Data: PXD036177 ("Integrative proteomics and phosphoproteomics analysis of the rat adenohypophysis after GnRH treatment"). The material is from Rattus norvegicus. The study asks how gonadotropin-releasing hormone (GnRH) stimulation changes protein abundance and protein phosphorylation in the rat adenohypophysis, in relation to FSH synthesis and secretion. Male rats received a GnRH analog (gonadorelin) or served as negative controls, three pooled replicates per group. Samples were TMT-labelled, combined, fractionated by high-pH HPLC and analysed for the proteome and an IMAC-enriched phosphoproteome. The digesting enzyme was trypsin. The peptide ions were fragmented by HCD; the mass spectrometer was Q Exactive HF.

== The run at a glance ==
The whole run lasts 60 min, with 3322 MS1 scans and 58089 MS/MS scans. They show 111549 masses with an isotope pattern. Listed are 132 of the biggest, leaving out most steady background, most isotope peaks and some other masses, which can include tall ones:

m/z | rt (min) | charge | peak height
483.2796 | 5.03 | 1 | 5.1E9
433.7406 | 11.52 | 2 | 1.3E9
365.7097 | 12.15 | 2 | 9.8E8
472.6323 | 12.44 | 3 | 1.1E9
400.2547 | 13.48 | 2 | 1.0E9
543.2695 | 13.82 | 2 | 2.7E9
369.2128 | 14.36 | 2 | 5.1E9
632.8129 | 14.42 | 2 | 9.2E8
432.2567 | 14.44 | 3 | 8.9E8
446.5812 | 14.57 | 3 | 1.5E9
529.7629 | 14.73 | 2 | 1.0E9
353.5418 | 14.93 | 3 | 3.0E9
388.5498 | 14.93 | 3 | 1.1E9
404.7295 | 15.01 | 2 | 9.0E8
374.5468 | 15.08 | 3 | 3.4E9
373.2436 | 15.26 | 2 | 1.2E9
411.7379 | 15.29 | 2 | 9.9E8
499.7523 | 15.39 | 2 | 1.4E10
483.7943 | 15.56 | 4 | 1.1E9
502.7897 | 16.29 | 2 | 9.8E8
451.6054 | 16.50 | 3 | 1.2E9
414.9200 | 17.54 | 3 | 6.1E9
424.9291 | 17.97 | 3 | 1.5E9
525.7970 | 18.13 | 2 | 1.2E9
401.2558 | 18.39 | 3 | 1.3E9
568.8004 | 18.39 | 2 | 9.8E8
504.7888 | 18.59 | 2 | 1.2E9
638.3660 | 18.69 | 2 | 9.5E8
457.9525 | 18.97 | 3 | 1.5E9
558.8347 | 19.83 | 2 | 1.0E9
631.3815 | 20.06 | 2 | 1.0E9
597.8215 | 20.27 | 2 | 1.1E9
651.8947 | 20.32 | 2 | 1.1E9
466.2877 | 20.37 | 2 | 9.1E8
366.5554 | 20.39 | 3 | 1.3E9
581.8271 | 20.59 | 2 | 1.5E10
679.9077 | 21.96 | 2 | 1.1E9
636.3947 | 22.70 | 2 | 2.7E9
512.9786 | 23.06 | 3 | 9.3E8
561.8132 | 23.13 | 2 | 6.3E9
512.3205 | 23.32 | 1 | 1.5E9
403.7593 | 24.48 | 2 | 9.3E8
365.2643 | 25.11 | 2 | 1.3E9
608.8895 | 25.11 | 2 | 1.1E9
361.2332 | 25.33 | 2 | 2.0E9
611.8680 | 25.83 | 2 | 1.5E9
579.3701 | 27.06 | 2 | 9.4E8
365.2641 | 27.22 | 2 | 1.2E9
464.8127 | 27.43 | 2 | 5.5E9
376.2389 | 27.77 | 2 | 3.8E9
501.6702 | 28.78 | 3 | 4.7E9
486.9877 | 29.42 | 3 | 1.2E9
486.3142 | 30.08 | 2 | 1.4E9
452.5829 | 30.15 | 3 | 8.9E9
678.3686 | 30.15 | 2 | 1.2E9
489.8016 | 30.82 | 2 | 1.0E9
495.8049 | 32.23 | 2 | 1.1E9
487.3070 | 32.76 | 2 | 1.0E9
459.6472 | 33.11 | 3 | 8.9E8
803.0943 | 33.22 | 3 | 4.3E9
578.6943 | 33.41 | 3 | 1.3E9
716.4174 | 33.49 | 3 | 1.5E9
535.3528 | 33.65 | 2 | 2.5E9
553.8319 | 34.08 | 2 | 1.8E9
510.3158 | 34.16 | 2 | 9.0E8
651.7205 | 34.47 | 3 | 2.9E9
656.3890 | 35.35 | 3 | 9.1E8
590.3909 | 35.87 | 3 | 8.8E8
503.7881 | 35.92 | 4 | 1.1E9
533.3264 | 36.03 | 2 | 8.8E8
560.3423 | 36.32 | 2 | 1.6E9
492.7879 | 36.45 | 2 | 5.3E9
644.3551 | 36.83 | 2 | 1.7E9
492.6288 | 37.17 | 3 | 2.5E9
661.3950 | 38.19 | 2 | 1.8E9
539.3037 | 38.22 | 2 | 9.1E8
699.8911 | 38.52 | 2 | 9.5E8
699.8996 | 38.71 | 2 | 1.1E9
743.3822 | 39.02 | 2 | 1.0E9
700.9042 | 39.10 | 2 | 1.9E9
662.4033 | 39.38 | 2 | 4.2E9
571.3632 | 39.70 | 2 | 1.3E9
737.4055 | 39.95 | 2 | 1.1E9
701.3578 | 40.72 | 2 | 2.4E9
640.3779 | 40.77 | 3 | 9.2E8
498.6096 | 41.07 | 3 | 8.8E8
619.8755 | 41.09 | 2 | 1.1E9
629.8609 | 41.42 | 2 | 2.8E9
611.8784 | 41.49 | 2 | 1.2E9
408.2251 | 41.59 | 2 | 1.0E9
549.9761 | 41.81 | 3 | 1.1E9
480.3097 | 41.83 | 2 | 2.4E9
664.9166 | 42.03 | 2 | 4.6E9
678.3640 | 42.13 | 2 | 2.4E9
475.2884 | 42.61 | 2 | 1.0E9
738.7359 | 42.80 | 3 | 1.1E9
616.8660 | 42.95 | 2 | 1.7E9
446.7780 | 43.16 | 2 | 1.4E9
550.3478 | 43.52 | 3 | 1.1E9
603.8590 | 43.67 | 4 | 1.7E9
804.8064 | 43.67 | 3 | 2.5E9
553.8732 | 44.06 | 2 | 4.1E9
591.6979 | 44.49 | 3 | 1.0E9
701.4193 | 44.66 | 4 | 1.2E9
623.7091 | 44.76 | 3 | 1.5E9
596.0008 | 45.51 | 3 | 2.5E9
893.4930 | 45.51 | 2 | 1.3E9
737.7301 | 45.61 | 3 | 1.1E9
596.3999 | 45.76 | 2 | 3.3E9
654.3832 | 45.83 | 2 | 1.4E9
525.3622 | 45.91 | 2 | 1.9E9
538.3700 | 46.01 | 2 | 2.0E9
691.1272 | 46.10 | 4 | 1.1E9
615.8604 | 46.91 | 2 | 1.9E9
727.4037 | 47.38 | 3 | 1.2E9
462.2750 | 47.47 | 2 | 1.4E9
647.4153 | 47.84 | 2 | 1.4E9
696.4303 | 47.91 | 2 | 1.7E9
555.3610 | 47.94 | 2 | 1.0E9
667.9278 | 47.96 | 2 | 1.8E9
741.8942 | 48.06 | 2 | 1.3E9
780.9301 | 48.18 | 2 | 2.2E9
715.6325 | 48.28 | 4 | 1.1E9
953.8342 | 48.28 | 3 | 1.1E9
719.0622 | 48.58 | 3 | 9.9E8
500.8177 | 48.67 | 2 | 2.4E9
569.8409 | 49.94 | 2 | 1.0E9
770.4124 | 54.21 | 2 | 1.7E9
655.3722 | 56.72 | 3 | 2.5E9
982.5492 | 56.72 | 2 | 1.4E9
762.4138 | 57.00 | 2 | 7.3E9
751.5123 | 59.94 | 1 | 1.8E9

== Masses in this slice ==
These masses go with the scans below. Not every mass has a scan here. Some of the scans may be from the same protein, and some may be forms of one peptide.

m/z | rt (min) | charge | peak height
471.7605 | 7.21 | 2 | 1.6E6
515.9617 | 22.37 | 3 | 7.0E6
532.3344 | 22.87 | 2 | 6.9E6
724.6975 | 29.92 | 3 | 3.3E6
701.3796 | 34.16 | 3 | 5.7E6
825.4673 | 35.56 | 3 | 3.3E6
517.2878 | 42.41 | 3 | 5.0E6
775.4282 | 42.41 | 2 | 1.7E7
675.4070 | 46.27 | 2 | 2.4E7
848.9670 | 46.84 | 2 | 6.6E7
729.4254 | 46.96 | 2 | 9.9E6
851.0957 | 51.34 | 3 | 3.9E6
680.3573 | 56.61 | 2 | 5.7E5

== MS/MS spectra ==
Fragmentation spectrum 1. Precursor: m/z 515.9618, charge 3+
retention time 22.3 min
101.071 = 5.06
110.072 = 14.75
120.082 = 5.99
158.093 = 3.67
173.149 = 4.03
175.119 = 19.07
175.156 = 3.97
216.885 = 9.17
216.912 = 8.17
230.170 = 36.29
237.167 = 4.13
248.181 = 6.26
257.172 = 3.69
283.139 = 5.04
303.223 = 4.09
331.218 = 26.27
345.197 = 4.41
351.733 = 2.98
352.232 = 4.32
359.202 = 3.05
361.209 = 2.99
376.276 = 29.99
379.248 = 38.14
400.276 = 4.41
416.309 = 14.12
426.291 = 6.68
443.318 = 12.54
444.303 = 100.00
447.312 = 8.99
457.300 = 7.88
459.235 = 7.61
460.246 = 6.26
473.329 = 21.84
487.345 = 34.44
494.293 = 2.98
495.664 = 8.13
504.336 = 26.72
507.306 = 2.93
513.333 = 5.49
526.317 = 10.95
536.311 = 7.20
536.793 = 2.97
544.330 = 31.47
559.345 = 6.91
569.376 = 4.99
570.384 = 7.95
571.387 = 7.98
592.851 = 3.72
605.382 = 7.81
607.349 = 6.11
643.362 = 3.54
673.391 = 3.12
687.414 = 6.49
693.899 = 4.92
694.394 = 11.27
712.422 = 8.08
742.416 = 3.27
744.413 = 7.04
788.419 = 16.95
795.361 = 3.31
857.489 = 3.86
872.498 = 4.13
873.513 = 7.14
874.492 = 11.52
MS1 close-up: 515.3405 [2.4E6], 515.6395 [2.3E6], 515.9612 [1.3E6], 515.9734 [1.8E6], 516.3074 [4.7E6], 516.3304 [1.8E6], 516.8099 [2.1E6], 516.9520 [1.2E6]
First choice: [+229.1629]-GGLSPANDTGAK[+229.1629]
Estimated confidence: near certain, 99%
Peak labels: 230.170 -> whole tag; 544.330 -> b4; 376.276 -> y1; 504.336 -> y3; 526.317 -> b4-H2O; 447.312 -> y2; 712.422 -> b6; 457.300 -> b3; 605.382 -> y4

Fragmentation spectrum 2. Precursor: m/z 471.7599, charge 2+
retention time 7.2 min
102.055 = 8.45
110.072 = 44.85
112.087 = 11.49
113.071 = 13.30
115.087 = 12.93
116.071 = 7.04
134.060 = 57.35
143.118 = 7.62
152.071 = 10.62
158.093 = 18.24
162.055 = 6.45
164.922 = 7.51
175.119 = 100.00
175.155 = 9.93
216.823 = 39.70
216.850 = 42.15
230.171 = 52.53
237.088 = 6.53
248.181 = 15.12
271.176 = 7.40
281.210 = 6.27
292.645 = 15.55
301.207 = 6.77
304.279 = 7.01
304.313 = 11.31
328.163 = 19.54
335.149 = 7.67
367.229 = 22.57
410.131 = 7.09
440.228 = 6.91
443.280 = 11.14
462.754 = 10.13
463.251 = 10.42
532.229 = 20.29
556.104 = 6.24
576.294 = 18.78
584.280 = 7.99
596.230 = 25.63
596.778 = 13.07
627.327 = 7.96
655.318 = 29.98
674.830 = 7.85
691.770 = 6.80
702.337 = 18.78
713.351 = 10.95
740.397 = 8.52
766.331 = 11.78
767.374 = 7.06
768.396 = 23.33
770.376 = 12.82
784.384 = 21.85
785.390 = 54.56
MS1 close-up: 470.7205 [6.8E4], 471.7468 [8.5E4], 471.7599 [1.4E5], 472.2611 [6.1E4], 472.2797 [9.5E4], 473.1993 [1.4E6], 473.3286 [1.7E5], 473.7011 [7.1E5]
First choice: no reliable match

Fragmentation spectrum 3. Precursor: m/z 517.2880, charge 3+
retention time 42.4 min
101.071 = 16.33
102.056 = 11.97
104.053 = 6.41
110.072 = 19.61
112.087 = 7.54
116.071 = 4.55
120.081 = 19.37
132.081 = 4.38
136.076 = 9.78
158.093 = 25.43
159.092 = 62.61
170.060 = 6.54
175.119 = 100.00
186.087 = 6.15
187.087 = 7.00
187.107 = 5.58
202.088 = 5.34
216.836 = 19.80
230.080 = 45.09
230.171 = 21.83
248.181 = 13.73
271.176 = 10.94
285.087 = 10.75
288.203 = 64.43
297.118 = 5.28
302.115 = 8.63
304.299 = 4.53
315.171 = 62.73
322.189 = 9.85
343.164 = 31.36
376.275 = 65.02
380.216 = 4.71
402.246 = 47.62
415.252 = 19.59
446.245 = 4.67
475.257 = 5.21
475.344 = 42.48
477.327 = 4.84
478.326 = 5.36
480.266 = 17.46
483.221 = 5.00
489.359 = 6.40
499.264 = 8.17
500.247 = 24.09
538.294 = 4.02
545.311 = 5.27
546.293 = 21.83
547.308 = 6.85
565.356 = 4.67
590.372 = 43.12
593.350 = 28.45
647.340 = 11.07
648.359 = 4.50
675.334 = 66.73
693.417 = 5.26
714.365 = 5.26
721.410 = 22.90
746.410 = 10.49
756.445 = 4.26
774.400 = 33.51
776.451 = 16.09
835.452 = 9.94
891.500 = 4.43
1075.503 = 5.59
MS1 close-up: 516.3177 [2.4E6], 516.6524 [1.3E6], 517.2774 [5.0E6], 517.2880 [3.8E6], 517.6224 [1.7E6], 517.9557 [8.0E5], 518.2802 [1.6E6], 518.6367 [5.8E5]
First choice: [+229.1629]-GQMEVWDVK[+229.1629]
Estimated confidence: near certain, 99%
Peak labels: 675.334 -> b4; 376.275 -> y1; 159.092 -> Imm-W; 590.372 -> y3; 475.344 -> y2; 774.400 -> b5; 500.247 -> internal VWDV; 230.171 -> whole tag; 546.293 -> b3; 415.252 -> b2; 101.071 -> Imm-Q; 776.451 -> y4; 102.056 -> Imm-E; 647.340 -> a4; 746.410 -> a5; 104.053 -> Imm-M; 1075.503 -> b7; 380.216 -> y4-NH3^2+

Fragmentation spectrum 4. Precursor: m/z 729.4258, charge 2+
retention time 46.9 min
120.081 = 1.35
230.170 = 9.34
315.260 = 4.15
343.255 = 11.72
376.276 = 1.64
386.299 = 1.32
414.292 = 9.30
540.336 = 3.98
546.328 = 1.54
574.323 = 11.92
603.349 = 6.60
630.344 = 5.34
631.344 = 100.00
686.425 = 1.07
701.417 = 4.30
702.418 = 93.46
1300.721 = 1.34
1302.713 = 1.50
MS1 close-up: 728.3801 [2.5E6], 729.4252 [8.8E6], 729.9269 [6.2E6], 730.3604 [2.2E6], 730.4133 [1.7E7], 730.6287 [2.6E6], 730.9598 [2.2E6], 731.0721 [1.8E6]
First choice: [+229.1629]-FGLFSAETK[+229.1629]
Estimated confidence: toss-up, 60%
Other candidates: none of these (toss-up, 40%)
Peak labels: 230.170 -> whole tag; 376.276 -> y1; 120.081 -> Imm-F

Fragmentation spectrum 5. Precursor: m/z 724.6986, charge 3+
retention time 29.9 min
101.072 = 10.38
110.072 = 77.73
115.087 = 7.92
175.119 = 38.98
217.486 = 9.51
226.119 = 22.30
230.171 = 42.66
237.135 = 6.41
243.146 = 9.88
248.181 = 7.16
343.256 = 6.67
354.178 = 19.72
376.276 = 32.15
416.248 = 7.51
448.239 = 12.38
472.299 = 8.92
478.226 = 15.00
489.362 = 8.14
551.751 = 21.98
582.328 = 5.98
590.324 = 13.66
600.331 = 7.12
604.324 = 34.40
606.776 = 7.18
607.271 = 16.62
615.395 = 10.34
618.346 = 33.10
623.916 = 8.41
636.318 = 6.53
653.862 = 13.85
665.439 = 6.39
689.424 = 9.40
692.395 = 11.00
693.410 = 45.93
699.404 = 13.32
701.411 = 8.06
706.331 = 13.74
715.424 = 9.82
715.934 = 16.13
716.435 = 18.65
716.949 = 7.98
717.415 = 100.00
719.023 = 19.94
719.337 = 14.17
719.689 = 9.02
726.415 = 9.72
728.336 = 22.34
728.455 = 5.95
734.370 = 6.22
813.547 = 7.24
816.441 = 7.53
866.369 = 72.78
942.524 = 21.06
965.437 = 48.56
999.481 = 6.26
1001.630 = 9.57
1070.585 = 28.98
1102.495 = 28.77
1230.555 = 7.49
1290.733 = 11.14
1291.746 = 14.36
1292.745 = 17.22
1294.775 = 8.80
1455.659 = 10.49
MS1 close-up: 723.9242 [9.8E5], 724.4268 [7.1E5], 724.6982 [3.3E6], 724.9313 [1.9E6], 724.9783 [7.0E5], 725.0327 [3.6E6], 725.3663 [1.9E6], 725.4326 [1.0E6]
First choice: [+229.1629]-WTTVPQQHVC[+57.0215]VESTDR
Estimated confidence: near certain, 99%
Peak labels: 717.415 -> b4; 110.072 -> Imm-H; 866.369 -> y7; 965.437 -> y8; 230.171 -> whole tag; 175.119 -> y1; 604.324 -> b8^2+; 618.346 -> b3; 1070.585 -> b7; 1102.495 -> y9; 728.336 -> y12^2+; 226.119 -> internal PQ; 551.751 -> y9^2+; 942.524 -> b6; 719.023 -> precursor-NH3^3+; 354.178 -> internal PQQ; 607.271 -> y5; 478.226 -> y4; 719.337 -> y12-H2O^2+; 653.862 -> b9^2+; 706.331 -> y6; 699.404 -> b4-H2O; 1455.659 -> y12; 101.072 -> Imm-Q; 416.248 -> b1; 1230.555 -> y10; 606.776 -> y10-H2O^2+; 600.331 -> b3-H2O; 237.135 -> internal HV; 999.481 -> b15^2+

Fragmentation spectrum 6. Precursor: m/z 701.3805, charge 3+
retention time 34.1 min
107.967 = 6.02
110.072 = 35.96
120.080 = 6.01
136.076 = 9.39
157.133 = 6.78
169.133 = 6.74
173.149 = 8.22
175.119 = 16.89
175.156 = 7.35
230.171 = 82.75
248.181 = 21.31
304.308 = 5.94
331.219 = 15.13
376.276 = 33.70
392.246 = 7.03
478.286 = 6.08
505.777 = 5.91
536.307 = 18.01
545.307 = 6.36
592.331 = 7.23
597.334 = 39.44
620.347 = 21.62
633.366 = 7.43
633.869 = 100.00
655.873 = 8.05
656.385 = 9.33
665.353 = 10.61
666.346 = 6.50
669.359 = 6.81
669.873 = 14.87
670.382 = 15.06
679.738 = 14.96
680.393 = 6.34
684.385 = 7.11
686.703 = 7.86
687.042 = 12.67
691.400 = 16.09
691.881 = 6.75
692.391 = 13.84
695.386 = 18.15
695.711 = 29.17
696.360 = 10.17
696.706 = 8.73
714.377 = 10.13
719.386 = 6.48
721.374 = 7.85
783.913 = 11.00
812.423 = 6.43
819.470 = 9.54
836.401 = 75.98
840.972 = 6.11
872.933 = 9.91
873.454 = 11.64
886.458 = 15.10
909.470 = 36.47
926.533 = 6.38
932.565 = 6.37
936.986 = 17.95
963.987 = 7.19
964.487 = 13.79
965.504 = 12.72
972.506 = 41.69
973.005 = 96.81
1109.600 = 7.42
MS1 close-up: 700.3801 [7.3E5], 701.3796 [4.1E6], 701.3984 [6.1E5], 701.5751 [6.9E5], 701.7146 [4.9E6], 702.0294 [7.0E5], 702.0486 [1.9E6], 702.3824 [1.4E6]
First choice: [+229.1629]-TFNEDK[+229.1629]PFEC[+57.0215]K[+229.1629]
Estimated confidence: near certain, 99%
Peak labels: 633.869 -> y6^2+; 230.171 -> whole tag; 836.401 -> b5; 597.334 -> b6^2+; 909.470 -> y5; 376.276 -> y1; 695.711 -> precursor-NH3^3+; 536.307 -> y2; 331.219 -> b1; 886.458 -> y10^2+; 783.913 -> b9^2+; 665.353 -> y3; 721.374 -> b4; 592.331 -> b3; 719.386 -> b8^2+; 812.423 -> y4; 478.286 -> b2; 120.080 -> Imm-F

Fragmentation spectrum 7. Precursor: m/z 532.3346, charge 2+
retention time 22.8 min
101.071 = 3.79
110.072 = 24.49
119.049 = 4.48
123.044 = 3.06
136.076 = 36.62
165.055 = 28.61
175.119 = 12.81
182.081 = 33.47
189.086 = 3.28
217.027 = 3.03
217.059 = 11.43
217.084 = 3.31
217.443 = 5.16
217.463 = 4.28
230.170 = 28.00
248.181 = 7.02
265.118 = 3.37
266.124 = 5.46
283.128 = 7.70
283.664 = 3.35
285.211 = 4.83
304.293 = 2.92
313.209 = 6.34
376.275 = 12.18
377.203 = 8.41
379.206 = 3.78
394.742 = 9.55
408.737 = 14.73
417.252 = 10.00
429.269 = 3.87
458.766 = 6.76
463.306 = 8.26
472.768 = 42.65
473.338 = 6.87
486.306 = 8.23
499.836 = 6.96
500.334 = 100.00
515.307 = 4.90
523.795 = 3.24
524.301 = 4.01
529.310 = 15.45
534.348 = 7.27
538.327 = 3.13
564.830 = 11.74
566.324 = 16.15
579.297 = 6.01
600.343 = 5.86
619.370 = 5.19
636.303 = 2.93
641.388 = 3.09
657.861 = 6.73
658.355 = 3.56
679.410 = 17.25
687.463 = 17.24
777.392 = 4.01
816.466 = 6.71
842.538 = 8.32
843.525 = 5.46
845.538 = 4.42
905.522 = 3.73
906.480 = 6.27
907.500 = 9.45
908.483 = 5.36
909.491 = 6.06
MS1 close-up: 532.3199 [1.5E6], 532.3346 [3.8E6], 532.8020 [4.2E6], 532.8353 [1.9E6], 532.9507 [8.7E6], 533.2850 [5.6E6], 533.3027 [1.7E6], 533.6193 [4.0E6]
First choice: no confident match

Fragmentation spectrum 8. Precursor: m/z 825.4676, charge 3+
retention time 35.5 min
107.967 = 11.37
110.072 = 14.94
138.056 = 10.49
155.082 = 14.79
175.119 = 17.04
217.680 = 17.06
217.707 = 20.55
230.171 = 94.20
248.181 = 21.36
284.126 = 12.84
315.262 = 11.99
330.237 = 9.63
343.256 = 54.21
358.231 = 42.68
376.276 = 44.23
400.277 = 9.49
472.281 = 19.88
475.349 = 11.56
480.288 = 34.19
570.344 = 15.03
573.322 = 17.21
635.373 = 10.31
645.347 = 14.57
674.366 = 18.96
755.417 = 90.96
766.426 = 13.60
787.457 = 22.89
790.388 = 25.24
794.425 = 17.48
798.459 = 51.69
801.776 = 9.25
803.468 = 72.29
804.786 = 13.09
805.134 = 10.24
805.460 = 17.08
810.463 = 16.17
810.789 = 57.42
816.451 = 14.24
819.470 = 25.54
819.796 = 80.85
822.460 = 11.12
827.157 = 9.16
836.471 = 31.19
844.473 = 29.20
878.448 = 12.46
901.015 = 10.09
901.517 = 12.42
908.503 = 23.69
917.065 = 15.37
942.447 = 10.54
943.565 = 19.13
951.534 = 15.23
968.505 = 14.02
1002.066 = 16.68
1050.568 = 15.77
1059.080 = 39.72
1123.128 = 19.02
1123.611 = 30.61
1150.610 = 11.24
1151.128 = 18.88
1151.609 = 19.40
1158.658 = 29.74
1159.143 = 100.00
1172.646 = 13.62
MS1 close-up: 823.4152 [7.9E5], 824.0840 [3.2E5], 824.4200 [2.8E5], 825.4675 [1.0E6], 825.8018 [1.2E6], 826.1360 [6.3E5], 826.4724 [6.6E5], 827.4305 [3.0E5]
First choice: [+229.1629]-QNTTLGVTQLTERPAC[+57.0215]VK[+229.1629]
Estimated confidence: near certain, 99%
Peak labels: 230.171 -> whole tag; 819.796 -> precursor-NH3^3+; 803.468 -> y5; 376.276 -> y1; 358.231 -> b1; 1059.080 -> y17^2+; 480.288 -> y6^2+; 836.471 -> b13^2+; 844.473 -> b6; 819.470 -> precursor-H2O^3+; 787.457 -> b5; 472.281 -> b2; 674.366 -> b4; 573.322 -> b3; 1002.066 -> y16^2+; 1050.568 -> y17-NH3^2+; 951.534 -> y15^2+; 1172.646 -> b9; 766.426 -> y11^2+; 901.517 -> y14^2+ isotope; 475.349 -> y2; 635.373 -> y3; 901.015 -> y14^2+; 330.237 -> a1

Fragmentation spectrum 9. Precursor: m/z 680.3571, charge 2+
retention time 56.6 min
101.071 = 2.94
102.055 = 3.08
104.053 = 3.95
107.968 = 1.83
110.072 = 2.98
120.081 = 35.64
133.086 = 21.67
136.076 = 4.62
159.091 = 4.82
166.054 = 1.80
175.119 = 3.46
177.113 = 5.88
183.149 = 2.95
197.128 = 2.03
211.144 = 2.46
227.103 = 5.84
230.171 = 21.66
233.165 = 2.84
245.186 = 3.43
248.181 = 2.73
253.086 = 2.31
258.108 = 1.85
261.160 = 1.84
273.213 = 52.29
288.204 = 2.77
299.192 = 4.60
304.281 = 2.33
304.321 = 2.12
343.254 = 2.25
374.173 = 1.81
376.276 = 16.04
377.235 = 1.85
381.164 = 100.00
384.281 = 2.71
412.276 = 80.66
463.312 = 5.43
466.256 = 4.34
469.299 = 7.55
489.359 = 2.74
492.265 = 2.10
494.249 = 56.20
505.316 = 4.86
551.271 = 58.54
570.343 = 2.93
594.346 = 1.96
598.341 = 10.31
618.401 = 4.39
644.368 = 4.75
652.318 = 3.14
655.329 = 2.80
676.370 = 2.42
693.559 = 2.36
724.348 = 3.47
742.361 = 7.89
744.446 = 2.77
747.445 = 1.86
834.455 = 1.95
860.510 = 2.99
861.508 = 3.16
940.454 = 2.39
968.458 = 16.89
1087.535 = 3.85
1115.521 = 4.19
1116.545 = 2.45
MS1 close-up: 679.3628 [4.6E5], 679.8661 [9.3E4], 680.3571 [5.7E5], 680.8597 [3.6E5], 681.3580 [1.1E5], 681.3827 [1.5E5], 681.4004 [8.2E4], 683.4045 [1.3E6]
First choice: [+229.1629]-FDYSPEFLL
Estimated confidence: likely, 70%
Other candidates: none of these (long shot, 30%)
Peak labels: 120.081 -> Imm-F; 230.171 -> whole tag; 968.458 -> b6; 742.361 -> b4; 136.076 -> Imm-Y; 1115.521 -> b7; 1087.535 -> a7; 724.348 -> b4-H2O; 245.186 -> y2; 102.055 -> Imm-E; 655.329 -> b3; 492.265 -> b2; 377.235 -> b1

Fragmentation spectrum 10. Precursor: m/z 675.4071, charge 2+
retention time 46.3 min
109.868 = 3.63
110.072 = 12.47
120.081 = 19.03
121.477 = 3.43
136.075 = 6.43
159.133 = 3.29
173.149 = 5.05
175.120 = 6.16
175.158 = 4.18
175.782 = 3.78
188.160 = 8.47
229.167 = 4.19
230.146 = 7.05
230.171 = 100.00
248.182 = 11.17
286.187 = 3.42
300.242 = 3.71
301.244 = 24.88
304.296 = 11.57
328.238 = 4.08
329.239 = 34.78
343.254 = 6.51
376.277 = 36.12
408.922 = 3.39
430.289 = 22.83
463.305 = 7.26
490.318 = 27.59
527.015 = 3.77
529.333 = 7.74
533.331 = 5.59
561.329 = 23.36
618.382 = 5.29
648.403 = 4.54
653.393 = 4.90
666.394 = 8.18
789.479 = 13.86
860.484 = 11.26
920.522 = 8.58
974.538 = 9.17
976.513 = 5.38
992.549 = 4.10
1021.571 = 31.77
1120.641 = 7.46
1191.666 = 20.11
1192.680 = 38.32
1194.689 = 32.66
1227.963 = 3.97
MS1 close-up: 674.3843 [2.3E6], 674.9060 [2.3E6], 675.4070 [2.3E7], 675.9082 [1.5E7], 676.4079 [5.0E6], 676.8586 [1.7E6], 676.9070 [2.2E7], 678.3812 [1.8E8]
First choice: [+229.1629]-VTMLWNK[+229.1629]
Estimated confidence: near certain, 98%
Peak labels: 230.171 -> whole tag; 376.277 -> y1; 329.239 -> b1; 1021.571 -> y6; 490.318 -> y2; 301.244 -> a1; 561.329 -> b3; 430.289 -> b2; 789.479 -> y4; 860.484 -> b5; 974.538 -> b6; 920.522 -> y5; 666.394 -> precursor-H2O^2+; 533.331 -> a3

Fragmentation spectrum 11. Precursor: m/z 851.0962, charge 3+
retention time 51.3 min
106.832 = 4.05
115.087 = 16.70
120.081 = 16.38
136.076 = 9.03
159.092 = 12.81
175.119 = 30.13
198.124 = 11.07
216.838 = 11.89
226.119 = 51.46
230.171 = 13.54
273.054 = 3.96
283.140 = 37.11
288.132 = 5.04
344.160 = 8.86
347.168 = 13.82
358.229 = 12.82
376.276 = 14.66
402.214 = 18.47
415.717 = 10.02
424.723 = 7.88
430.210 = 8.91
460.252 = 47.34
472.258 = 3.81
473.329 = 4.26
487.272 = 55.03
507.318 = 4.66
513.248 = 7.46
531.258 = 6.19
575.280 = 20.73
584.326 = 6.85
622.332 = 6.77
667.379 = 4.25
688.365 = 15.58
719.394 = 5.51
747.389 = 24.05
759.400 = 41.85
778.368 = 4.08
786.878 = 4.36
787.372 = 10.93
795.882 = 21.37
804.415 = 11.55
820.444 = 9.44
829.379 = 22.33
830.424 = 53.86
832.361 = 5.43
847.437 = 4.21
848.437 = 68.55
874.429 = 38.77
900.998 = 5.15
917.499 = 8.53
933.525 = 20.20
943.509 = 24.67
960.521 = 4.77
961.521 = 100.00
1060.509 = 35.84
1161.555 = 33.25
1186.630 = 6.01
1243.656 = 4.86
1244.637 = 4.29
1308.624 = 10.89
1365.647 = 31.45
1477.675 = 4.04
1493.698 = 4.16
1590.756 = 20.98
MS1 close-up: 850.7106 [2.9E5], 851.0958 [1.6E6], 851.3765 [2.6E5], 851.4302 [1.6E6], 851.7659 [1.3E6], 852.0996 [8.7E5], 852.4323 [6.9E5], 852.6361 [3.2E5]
First choice: [+229.1629]-QEPYTLPQGFTWDALDLGDR
Estimated confidence: near certain, 99%
Peak labels: 961.521 -> b6; 848.437 -> b5; 487.272 -> b2; 830.424 -> b5-H2O; 226.119 -> internal PQ; 460.252 -> y4; 759.400 -> y7; 874.429 -> y8; 283.140 -> internal PQG; 1060.509 -> y9; 1161.555 -> y10; 1365.647 -> y12; 175.119 -> y1; 943.509 -> b6-H2O; 747.389 -> b4; 795.882 -> y14^2+; 1590.756 -> y14; 575.280 -> y5; 933.525 -> a6; 120.081 -> Imm-F; 688.365 -> y6; 347.168 -> y3; 230.171 -> whole tag; 358.229 -> b1; 159.092 -> Imm-W; 198.124 -> internal PQ-CO; 787.372 -> y14-NH3^2+; 1308.624 -> y11; 820.444 -> a5; 136.076 -> Imm-Y; 430.210 -> internal PQGF; 584.326 -> b3; 531.258 -> internal PQGFT; 1186.630 -> b8; 719.394 -> a4; 288.132 -> internal TW; 1243.656 -> b9; 786.878 -> y14-H2O^2+; 1493.698 -> y13

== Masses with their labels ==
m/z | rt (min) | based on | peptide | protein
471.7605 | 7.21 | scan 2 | unknown | -
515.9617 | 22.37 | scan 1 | [+229.1629]-GGLSPANDTGAK[+229.1629] | Nmt1
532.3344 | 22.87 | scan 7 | unknown | -
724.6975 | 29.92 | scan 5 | [+229.1629]-WTTVPQQHVC[+57.0215]VESTDR | Pcsk5
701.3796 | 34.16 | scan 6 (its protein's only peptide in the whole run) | [+229.1629]-TFNEDK[+229.1629]PFEC[+57.0215]K[+229.1629] | RCG29233 (A6K963) (rests on one peptide)
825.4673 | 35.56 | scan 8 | [+229.1629]-QNTTLGVTQLTERPAC[+57.0215]VK[+229.1629] | Pi4ka
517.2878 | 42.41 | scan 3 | [+229.1629]-GQMEVWDVK[+229.1629] | Eif2a
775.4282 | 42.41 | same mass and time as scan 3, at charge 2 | [+229.1629]-GQMEVWDVK[+229.1629] | Eif2a
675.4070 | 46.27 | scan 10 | [+229.1629]-VTMLWNK[+229.1629] | Eif2a
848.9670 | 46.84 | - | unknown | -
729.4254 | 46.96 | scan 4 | [+229.1629]-FGLFSAETK[+229.1629] (uncertain) | Pi4ka, if the peptide is right
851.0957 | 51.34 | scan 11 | [+229.1629]-QEPYTLPQGFTWDALDLGDR | Nmt1
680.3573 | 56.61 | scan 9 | [+229.1629]-FDYSPEFLL (uncertain) | Nmt1, if the peptide is right

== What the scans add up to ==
- Scans 1 and 11: 2 peptides of Glycylpeptide N-tetradecanoyltransferase 1 (Nmt1, Q8K1Q0). These scans cover residues 44-55 and 147-166 of its 496 residues. Scan 9 may belong here too.
- Scans 3 and 10: 2 peptides of Eukaryotic translation initiation factor 2A (Eif2a, A0A8I6GH40). These scans cover residues 271-277 and 386-394 of its 628 residues.